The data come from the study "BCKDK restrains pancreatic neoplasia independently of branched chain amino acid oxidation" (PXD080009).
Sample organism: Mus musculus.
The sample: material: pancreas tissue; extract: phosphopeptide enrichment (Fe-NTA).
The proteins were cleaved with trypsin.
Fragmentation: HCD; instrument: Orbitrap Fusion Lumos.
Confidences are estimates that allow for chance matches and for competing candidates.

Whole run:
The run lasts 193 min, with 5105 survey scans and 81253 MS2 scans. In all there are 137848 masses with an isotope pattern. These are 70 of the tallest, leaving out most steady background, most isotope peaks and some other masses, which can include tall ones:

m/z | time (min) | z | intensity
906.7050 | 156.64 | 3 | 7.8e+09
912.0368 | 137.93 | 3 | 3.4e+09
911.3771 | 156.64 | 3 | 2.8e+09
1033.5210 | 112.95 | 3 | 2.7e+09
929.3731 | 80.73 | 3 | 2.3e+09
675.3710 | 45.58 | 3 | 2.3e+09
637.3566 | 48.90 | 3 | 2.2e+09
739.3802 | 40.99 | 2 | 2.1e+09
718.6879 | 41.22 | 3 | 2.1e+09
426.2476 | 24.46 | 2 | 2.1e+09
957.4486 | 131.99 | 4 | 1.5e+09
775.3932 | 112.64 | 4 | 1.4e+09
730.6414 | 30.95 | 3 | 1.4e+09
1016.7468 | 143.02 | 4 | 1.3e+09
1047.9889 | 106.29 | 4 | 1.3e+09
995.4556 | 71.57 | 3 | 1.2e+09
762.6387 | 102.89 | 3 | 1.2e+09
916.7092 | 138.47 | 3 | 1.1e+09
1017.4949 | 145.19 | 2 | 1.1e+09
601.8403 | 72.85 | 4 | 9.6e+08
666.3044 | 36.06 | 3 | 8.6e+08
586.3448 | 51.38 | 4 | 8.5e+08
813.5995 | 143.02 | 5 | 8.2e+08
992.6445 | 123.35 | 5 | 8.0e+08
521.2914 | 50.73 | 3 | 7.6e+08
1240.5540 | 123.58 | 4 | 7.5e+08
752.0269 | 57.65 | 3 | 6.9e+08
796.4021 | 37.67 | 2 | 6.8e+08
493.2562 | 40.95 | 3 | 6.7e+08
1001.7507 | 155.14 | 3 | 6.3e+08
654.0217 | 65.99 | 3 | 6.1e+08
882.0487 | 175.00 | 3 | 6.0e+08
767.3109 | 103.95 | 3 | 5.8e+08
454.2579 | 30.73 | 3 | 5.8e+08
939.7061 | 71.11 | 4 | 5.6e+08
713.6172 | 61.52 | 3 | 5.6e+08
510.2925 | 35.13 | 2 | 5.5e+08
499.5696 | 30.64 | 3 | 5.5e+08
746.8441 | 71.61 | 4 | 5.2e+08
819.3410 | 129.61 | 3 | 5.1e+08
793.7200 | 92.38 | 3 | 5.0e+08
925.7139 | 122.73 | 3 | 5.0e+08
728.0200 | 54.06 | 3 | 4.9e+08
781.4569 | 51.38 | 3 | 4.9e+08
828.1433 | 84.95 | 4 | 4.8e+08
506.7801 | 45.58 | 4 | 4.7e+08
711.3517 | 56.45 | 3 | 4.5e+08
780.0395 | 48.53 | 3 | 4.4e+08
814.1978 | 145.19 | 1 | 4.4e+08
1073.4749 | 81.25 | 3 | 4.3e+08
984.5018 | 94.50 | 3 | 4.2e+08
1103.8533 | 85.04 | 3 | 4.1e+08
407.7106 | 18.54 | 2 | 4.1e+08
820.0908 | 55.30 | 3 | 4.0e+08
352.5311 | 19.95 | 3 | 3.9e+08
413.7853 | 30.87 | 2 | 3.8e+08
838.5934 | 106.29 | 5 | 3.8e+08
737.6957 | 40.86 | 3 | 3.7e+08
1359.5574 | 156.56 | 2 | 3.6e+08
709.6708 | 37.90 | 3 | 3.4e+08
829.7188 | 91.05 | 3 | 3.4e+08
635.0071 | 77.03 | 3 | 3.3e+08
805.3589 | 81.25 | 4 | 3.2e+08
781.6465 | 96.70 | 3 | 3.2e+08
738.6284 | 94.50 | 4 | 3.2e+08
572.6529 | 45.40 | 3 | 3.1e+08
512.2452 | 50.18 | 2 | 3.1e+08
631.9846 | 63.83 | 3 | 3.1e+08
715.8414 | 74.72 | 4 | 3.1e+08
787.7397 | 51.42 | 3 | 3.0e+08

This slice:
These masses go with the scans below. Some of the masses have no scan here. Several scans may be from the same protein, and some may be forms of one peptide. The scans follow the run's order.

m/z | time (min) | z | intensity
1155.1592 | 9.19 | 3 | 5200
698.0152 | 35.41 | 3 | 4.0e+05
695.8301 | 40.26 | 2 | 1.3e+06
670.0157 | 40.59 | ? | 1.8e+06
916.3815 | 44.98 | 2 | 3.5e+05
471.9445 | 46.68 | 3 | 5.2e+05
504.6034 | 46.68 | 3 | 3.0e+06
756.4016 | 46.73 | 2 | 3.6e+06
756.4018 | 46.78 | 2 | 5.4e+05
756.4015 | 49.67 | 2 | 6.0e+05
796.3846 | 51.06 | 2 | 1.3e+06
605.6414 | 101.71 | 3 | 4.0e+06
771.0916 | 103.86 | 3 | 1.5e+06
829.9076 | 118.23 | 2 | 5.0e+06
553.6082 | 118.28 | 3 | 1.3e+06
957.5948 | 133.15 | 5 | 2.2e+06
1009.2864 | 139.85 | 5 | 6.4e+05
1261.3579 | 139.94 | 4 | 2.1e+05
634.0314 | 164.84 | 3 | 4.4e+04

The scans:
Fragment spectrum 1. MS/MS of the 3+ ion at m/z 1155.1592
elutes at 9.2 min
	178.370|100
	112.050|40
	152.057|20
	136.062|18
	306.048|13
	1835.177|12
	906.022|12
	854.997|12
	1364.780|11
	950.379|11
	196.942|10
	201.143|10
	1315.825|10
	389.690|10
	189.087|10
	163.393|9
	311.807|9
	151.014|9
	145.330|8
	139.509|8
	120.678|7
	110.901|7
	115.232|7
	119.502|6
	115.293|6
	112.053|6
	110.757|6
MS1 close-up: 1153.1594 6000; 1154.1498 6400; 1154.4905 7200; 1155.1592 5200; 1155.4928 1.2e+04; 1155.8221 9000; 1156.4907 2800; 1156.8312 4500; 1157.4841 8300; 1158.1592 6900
Assigned peaks: none
First choice: unidentified

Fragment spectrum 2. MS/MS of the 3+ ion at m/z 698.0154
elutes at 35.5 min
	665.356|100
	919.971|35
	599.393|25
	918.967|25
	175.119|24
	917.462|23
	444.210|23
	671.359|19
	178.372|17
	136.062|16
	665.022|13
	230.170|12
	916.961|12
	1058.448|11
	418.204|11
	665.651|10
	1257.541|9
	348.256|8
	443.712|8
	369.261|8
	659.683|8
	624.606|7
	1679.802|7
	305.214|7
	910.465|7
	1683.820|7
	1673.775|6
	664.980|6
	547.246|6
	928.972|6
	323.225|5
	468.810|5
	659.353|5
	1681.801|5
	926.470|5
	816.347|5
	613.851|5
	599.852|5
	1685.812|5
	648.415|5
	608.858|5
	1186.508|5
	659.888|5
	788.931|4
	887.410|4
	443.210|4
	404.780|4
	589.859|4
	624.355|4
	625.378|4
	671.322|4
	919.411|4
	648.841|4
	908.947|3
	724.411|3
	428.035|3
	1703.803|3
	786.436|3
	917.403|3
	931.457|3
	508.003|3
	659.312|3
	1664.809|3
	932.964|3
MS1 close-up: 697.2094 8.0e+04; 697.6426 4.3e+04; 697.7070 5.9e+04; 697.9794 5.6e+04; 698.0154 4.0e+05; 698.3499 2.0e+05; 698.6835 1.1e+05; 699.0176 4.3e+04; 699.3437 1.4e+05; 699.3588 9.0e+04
Assigned peaks: 665.356 prec-98(3+), 175.119 y1, 1058.448 y11-98, 418.204 y4, 1257.541 y13-98, 369.261 b1(2+), 305.214 tag ion, 547.246 y5, 468.810 b3(2+), 816.347 y8-98, 1186.508 y12-98, 659.888 b8-98(2+), 788.931 b10-98(2+), 404.780 b2(2+), 589.859 b6(2+), 625.378 b7(2+), 724.411 b9-98(2+)
First choice: [TMTpro]-K[TMTpro]AQGGQAS[Phospho]EEGADR 99%
From: Cell growth-regulating nucleolar protein (Lyar, Q08288)

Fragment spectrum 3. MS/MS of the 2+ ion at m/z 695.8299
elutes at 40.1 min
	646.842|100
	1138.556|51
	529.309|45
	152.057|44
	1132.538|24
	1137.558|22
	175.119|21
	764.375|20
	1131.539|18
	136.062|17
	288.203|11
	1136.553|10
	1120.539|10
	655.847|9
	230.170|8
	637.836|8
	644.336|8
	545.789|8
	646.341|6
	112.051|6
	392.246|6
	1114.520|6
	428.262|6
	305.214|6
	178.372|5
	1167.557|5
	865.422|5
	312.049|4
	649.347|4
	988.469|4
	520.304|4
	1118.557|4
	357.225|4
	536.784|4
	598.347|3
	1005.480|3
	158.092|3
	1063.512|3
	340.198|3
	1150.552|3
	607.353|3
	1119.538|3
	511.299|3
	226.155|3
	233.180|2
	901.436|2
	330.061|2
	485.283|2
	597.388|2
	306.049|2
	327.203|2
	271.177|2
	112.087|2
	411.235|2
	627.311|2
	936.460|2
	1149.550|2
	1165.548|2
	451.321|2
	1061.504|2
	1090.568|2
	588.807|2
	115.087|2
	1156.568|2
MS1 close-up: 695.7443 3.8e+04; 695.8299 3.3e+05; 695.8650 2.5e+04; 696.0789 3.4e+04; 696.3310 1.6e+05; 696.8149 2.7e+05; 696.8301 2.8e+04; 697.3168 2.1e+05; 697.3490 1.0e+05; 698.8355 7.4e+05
Assigned peaks: 646.842 prec-98(2+), 529.309 y5-98, 175.119 y1, 764.375 b4, 288.203 y2, 644.336 y6-98, 392.246 b1, 428.262 y4-98, 305.214 tag ion, 865.422 b5, 649.347 b3, 520.304 b2, 1118.557 b8-98, 357.225 y3-98, 1005.480 b7-98, 158.092 y1-17, 901.436 y8-98, 271.177 y2-17, 112.087 imm. R-17, 936.460 b6
First choice: [TMTpro]-SQEDTAS[Phospho]LR 99%
From: Desmoglein-2 (Dsg2, O55111)

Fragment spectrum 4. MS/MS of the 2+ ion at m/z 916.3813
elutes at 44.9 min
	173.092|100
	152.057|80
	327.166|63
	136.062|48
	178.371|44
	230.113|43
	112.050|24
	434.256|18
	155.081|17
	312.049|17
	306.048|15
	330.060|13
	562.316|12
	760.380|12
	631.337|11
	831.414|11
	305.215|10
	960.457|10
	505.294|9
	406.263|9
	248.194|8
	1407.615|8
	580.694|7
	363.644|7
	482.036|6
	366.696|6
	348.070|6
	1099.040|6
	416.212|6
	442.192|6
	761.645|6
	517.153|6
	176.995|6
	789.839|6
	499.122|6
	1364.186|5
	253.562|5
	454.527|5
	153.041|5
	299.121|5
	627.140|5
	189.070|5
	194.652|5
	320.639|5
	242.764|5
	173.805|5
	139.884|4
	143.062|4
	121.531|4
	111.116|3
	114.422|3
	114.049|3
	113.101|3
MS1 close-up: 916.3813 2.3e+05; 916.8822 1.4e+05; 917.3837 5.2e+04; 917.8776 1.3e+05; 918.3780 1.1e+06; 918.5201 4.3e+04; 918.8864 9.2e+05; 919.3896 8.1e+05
Assigned peaks: 173.092 y2, 327.166 y4, 230.113 y3, 434.256 b1, 155.081 y2-18, 562.316 b3, 760.380 b5-98, 631.337 b4-98, 831.414 b6-98, 305.215 tag ion, 960.457 b7-98, 505.294 b2, 406.263 a1, 1407.615 b12-98, 442.192 y5
First choice: [TMTpro]-EAGS[Phospho]EAESSSADPGPG 95%
From: Ribosomal RNA processing protein 1 homolog A (Rrp1, P56183)

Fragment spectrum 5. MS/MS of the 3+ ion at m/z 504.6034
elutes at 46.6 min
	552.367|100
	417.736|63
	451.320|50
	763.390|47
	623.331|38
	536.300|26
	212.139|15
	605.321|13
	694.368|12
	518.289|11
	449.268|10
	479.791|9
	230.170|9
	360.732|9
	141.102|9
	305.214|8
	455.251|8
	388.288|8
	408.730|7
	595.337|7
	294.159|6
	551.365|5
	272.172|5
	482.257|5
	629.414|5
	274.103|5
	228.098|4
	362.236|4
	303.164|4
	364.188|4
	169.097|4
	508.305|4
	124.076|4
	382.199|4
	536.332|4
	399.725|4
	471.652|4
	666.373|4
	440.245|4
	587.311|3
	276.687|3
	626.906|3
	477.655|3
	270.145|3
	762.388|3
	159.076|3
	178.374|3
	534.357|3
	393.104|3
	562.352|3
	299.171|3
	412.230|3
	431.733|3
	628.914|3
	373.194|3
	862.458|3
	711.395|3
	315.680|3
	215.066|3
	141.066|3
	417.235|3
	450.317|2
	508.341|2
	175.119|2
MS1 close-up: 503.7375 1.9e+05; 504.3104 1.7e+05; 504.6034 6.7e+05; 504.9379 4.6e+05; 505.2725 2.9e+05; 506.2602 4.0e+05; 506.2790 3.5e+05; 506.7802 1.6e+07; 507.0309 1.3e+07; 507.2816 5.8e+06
Assigned peaks: 552.367 y2, 451.320 y1, 763.390 b6-98, 623.331 b4, 536.300 b3, 605.321 b4-18, 694.368 b5, 518.289 b3-18, 449.268 b2, 360.732 y4-98(2+), 305.214 tag ion, 595.337 a4, 362.236 b1, 508.305 a3, 666.373 a5, 276.687 y2(2+), 159.076 internal-SA, 534.357 y2-18, 862.458 b7-98, 141.066 internal-SA-18
First choice: [TMTpro]-GSSSAS[Phospho]VTK[TMTpro] 99%
From: Desmoglein-2 (Dsg2, O55111)

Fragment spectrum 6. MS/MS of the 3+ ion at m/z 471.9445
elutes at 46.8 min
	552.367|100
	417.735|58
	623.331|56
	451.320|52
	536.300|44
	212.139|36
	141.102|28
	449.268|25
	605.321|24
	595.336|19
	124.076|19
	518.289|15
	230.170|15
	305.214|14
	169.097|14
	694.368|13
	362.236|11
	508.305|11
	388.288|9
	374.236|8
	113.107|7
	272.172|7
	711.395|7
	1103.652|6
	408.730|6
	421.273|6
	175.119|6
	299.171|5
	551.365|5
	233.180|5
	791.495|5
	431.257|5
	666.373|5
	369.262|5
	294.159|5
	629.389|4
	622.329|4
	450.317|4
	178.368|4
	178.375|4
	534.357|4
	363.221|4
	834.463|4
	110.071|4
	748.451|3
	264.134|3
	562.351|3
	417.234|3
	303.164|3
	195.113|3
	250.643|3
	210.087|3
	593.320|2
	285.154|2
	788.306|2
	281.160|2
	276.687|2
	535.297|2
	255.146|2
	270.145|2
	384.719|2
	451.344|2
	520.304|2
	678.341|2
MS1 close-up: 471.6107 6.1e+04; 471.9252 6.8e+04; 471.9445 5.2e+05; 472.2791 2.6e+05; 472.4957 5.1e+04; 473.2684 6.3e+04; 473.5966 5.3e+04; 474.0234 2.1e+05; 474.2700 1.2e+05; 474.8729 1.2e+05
Assigned peaks: none
First choice: unidentified

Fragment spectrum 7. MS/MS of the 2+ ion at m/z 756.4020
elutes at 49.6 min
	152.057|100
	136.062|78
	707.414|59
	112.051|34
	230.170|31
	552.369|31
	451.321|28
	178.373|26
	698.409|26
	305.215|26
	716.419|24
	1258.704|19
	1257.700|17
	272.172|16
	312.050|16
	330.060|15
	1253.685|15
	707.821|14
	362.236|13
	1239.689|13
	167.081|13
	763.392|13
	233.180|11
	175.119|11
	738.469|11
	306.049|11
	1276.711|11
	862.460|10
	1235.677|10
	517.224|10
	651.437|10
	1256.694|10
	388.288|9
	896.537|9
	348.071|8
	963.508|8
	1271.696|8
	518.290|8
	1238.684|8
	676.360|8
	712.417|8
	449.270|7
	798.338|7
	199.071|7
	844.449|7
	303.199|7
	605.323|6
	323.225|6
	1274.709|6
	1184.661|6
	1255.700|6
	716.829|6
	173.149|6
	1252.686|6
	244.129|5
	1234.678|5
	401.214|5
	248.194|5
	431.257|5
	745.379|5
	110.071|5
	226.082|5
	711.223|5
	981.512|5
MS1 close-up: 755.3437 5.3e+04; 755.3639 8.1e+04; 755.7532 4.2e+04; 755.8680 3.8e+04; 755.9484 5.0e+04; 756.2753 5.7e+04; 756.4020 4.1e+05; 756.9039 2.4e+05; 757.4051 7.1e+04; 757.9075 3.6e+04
The same neutral mass as scan 5, in a different charge state, but 3 min later. A modification may sit on another residue here, which would move the fragments between the two sites. Shared peaks include that scan's b1, b2, y1 and y2.
Assigned peaks: 707.414 prec-98(2+), 552.369 y2, 451.321 y1, 305.215 tag ion, 362.236 b1, 763.392 b6-98, 738.469 y4, 862.460 b7-98, 651.437 y3, 896.537 y6, 963.508 b8-98, 518.290 b3-98, 676.360 b5-98, 449.270 b2, 605.323 b4-98, 431.257 b2-18
First choice: [TMTpro]-GSS[Phospho]SASVTK[TMTpro] 90%; else [TMTpro]-GS[Phospho]SSASVTK[TMTpro] 5%
The peaks do not settle the modification site.
From: Desmoglein-2 (Dsg2, O55111)

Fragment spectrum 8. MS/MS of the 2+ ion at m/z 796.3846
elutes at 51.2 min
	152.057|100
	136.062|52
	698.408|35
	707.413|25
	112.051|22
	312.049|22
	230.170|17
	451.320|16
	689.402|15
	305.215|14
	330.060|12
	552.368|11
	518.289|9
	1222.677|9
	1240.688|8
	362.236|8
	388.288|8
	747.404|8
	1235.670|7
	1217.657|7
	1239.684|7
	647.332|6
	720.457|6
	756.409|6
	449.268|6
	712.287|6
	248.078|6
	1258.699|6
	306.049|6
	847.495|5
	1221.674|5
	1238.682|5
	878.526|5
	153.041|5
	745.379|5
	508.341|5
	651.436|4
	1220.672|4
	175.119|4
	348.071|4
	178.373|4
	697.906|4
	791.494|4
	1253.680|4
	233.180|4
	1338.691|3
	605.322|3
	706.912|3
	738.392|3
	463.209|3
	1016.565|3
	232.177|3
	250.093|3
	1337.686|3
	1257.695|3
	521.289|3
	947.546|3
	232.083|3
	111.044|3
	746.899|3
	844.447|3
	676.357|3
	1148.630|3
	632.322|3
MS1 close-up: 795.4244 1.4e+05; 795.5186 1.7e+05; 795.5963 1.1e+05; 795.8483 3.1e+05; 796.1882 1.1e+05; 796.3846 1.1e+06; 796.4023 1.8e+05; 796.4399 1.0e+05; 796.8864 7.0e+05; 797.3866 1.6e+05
Against scan 7, the neutral mass is about 79.97 Da heavier. The peaks in common include that scan's b1, b2, y1, y2 and y3.
Assigned peaks: 451.320 y1, 305.215 tag ion, 552.368 y2, 518.289 b3-98, 362.236 b1, 747.404 prec-98(2+), 720.457 y4-98, 449.268 b2, 878.526 y6-98, 651.436 y3, 791.494 y5-98, 605.322 b4-98, 676.357 b5-98
First choice: [TMTpro]-GSS[Phospho]SAS[Phospho]VTK[TMTpro] 85%
From: Desmoglein-2 (Dsg2, O55111)

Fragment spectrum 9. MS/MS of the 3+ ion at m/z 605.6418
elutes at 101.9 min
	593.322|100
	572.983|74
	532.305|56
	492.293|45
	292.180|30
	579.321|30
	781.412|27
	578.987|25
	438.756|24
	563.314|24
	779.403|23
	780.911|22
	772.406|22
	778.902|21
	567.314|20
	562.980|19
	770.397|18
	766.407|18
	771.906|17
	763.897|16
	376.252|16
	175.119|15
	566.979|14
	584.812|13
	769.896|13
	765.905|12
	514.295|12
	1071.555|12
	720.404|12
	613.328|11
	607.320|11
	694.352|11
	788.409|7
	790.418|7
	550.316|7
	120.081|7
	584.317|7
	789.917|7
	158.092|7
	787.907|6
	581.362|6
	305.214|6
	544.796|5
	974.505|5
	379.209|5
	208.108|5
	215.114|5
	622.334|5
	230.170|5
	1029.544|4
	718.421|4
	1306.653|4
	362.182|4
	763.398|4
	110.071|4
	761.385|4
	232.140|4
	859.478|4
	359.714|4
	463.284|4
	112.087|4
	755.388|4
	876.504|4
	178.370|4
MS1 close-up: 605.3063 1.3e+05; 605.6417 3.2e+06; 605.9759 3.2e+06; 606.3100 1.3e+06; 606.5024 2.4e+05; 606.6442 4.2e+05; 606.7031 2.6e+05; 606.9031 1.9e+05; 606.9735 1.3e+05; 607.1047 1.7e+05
Assigned peaks: 593.322 y10(2+), 572.983 prec-98(3+), 532.305 b3-98, 492.293 y4, 579.321 internal-PPDRI, 438.756 y7(2+), 376.252 b1, 175.119 y1, 584.812 y10-17(2+), 1071.555 y9-17, 720.404 y6, 613.328 b9-98(2+), 607.320 y5, 694.352 internal-PPDRID, 120.081 imm. F, 584.317 y10-18(2+), 158.092 y1-17, 305.214 tag ion, 544.796 y9(2+), 974.505 y8-17, 379.209 y3, 215.114 y2-17, 362.182 y3-17, 232.140 y2, 859.478 y7-17, 463.284 b2, 112.087 imm. R-17, 876.504 y7
First choice: [TMTpro]-ASS[Phospho]PPDRIDIFGR 99%
From: Arginine and glutamate-rich protein 1 (Arglu1, Q3UL36)

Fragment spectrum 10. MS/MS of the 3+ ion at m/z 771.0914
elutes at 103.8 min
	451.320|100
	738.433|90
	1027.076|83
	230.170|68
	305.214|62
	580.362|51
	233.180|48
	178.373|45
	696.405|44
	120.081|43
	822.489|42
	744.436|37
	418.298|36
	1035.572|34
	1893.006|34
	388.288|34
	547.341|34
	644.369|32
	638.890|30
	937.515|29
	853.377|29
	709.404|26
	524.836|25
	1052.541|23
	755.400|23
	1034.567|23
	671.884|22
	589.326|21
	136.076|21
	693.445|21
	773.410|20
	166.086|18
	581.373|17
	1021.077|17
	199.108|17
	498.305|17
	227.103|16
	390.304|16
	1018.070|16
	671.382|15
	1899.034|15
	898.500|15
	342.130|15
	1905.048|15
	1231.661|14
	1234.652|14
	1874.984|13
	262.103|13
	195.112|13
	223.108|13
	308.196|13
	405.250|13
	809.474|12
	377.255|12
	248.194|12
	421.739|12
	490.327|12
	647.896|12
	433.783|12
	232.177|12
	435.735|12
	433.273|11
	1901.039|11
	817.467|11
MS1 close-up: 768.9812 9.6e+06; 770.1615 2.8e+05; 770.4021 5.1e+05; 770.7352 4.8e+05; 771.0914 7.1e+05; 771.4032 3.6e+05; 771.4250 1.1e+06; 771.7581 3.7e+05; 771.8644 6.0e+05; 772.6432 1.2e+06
Assigned peaks: 451.320 y1, 738.433 prec-98(3+), 305.214 tag ion, 580.362 y2, 696.405 b7-98(2+), 822.489 y4, 418.298 b1, 547.341 b2, 638.890 b6-98(2+), 937.515 y5, 709.404 y3, 524.836 b4-98(2+), 1052.541 y6, 581.373 b5-98(2+), 390.304 a1, 898.500 y10-98(2+), 1234.652 y8-98, 490.327 b3(2+), 817.467 b9-98(2+)
First choice: [TMTpro]-LEK[TMTpro]S[Phospho]IDDLEEK[TMTpro] 99%
From: a variant or close relative of Tropomyosin 3, related sequence 7 (Tpm3-rs7, D3Z2H9)

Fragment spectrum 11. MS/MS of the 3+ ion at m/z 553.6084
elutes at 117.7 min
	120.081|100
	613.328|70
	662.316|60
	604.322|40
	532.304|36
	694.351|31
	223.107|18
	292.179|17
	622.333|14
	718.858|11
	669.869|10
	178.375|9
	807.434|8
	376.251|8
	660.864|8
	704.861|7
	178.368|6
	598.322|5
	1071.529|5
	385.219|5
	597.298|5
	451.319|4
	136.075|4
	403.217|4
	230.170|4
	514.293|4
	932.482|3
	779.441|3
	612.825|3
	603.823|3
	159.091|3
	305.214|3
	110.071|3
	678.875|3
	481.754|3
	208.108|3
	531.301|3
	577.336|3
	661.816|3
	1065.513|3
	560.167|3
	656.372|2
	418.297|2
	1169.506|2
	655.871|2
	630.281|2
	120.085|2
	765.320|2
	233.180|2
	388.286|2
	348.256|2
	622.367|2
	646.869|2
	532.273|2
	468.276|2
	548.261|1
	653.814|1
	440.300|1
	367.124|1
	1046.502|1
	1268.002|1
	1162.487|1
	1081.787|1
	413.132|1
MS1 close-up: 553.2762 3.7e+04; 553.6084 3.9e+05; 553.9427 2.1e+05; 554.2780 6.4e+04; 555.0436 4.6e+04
Assigned peaks: 120.081 imm. F, 613.328 b9-98(2+), 662.316 b9(2+), 532.304 b3-98, 694.351 internal-PPDRID, 223.107 y2, 718.858 b10(2+), 669.869 b10-98(2+), 376.251 b1, 385.219 internal-DRI, 597.298 internal-PDRID, 932.482 y8, 305.214 tag ion, 630.281 b3, 348.256 a1, 548.261 b7(2+)
First choice: [TMTpro]-ASS[Phospho]PPDRIDIFG 75%; else [TMTpro]-AS[Phospho]SPPDRIDIFG 20%
The peaks do not settle the modification site.
From: Arginine and glutamate-rich protein 1 (Arglu1, Q3UL36)

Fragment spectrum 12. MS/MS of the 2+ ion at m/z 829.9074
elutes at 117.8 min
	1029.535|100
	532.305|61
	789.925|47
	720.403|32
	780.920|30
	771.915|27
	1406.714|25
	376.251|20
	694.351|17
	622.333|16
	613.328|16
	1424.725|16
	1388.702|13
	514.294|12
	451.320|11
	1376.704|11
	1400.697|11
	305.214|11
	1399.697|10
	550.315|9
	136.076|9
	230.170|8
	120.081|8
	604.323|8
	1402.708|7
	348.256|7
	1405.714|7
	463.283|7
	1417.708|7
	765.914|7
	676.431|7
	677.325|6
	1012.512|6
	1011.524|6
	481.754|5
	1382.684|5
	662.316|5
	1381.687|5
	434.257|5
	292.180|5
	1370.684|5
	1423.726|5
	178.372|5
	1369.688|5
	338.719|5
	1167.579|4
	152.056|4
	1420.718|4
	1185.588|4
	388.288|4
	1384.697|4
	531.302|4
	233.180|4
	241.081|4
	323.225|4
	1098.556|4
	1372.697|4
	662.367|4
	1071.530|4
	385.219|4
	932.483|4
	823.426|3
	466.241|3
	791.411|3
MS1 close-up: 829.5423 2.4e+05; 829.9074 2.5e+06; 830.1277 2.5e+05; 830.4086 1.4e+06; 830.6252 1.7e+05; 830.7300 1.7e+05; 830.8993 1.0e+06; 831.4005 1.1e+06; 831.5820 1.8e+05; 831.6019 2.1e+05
Compared with scan 9, the neutral mass is about 156.10 Da lighter. Shared peaks include that scan's b1 and b2. Moved by the same mass: that scan's y7 to 720.403 (y6 here).
Assigned peaks: 1029.535 y9, 532.305 b3-98, 720.403 y6, 780.920 prec-98(2+), 376.251 b1, 694.351 internal-PPDRID, 613.328 b9-98(2+), 305.214 tag ion, 120.081 imm. F, 348.256 a1, 463.283 b2, 1012.512 y9-17, 1011.524 y9-18, 662.316 b9(2+), 1185.588 y11-98, 1098.556 y10-98, 385.219 internal-DRI, 932.483 y8, 466.241 internal-PPDR
First choice: [TMTpro]-ASS[Phospho]PPDRIDIFG 80%
From: Arginine and glutamate-rich protein 1 (Arglu1, Q3UL36), if the peptide is right

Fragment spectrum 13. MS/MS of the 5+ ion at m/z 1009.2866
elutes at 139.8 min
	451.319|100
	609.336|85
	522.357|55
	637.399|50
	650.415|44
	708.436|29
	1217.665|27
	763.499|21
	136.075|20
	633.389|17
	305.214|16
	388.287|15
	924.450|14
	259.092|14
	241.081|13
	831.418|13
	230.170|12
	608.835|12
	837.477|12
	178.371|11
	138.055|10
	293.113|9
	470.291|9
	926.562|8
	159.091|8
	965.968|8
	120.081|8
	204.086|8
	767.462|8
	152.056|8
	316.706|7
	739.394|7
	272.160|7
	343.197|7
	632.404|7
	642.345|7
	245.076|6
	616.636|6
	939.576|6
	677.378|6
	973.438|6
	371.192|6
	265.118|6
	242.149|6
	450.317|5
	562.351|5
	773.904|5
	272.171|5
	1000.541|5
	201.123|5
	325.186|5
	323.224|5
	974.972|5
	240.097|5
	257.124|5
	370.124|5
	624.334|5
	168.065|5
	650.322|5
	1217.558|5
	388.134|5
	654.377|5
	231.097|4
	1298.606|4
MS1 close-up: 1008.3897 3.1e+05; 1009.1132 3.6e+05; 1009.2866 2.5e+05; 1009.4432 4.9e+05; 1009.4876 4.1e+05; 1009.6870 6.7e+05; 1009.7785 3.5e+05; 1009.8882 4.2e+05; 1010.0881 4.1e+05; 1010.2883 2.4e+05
Assigned peaks: 451.319 y1, 609.336 b5(2+), 522.357 y2, 650.415 y3, 1217.665 b5, 763.499 y4, 136.075 imm. Y, 633.389 y3-17, 305.214 tag ion, 924.450 b11-98(2+), 831.418 b9-98(2+), 470.291 b3(2+), 926.562 y5, 120.081 imm. F, 739.394 b7(2+), 632.404 y3-18, 245.076 internal-ED, 939.576 b3, 677.378 internal-DK[TMTpro]E, 973.438 b11(2+), 371.192 internal-ELQ, 242.149 internal-LQ, 562.351 internal-K[TMTpro]E, 773.904 b8-98(2+), 974.972 b12-98(2+), 257.124 internal-QQ, 231.097 internal-ET
First choice: [TMTpro]-SK[TMTpro]DYDPYS[Phospho]DGETC[Carbamidomethyl]SQGSEDNFDK[TMTpro]ELQQYIQAK[TMTpro] 90%
From: Zinc finger CCCH domain-containing protein 8 (Zc3h8, Q9JJ48)

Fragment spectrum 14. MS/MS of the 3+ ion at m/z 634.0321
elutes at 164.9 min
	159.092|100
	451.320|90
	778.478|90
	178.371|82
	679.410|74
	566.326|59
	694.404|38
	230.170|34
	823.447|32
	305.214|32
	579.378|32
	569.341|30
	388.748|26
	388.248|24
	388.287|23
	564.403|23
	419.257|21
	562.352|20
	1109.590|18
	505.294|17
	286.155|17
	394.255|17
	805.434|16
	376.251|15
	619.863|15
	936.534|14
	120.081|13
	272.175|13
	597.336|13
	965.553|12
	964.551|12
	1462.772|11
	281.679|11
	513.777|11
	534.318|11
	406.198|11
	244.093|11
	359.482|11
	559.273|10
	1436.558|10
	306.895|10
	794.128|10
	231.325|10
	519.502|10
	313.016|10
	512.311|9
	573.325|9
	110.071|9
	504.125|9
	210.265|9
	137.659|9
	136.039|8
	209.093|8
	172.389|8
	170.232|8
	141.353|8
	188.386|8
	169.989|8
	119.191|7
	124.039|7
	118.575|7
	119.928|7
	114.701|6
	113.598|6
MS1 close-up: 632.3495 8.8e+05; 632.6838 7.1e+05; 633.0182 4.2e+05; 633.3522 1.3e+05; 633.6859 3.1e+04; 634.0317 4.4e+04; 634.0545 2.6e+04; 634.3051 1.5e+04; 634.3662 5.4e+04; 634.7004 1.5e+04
Assigned peaks: 159.092 imm. W, 451.320 y1, 778.478 b4, 679.410 b3, 566.326 b2, 694.404 y3, 823.447 y4, 305.214 tag ion, 579.378 y2, 419.257 b1, 562.352 y2-17, 286.155 internal-VW, 805.434 y4-18, 936.534 y5, 120.081 imm. F, 965.553 b5 13C, 964.551 b5, 281.679 y2-17(2+), 244.093 internal-DQ
First choice: [TMTpro]-NFIVWLEDQK[TMTpro] 99%
From: RNA transcription, translation and transport factor protein (RTRAF, Q9CQE8)

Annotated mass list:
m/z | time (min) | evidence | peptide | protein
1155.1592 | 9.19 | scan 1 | not assigned | -
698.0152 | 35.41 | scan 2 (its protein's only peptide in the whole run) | [TMTpro]-K[TMTpro]AQGGQAS[Phospho]EEGADR | Lyar (rests on one peptide)
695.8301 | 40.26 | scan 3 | [TMTpro]-SQEDTAS[Phospho]LR | Dsg2
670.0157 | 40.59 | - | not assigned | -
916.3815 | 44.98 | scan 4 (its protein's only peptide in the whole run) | [TMTpro]-EAGS[Phospho]EAESSSADPGPG | Rrp1 (rests on one peptide)
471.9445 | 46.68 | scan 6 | not assigned | -
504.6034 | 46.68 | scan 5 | [TMTpro]-GSSSAS[Phospho]VTK[TMTpro] | Dsg2
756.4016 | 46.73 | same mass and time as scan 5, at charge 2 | [TMTpro]-GSSSAS[Phospho]VTK[TMTpro] | Dsg2
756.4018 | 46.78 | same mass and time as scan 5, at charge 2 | [TMTpro]-GSSSAS[Phospho]VTK[TMTpro] | Dsg2
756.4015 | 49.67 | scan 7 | [TMTpro]-GSS[Phospho]SASVTK[TMTpro] (site uncertain) | Dsg2
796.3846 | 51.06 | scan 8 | [TMTpro]-GSS[Phospho]SAS[Phospho]VTK[TMTpro] | Dsg2
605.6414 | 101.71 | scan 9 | [TMTpro]-ASS[Phospho]PPDRIDIFGR | Arglu1
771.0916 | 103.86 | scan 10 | [TMTpro]-LEK[TMTpro]S[Phospho]IDDLEEK[TMTpro] | a variant or close relative of Tpm3-rs7
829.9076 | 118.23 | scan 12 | [TMTpro]-ASS[Phospho]PPDRIDIFG (uncertain) | Arglu1, if the peptide is right
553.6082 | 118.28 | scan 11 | [TMTpro]-ASS[Phospho]PPDRIDIFG (site uncertain) | Arglu1
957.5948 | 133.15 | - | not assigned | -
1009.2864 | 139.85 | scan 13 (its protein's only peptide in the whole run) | [TMTpro]-SK[TMTpro]DYDPYS[Phospho]DGETC[Carbamidomethyl]SQGSEDNFDK[TMTpro]ELQQYIQAK[TMTpro] | Zc3h8 (rests on one peptide)
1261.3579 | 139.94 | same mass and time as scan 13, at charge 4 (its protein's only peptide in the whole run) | [TMTpro]-SK[TMTpro]DYDPYS[Phospho]DGETC[Carbamidomethyl]SQGSEDNFDK[TMTpro]ELQQYIQAK[TMTpro] | Zc3h8 (rests on one peptide)
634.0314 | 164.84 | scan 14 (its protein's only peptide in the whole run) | [TMTpro]-NFIVWLEDQK[TMTpro] | RTRAF (rests on one peptide)

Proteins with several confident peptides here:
- Scans 3, 5, 7 and 8: 2 peptides of Desmoglein-2 (Dsg2, O55111). These scans cover residues 704-712 and 804-812 of its 1122 residues.
- Scans 9 and 11: 2 peptides of Arginine and glutamate-rich protein 1 (Arglu1, Q3UL36). These scans cover residues 73-85 of its 271 residues. Scan 12 may belong here too.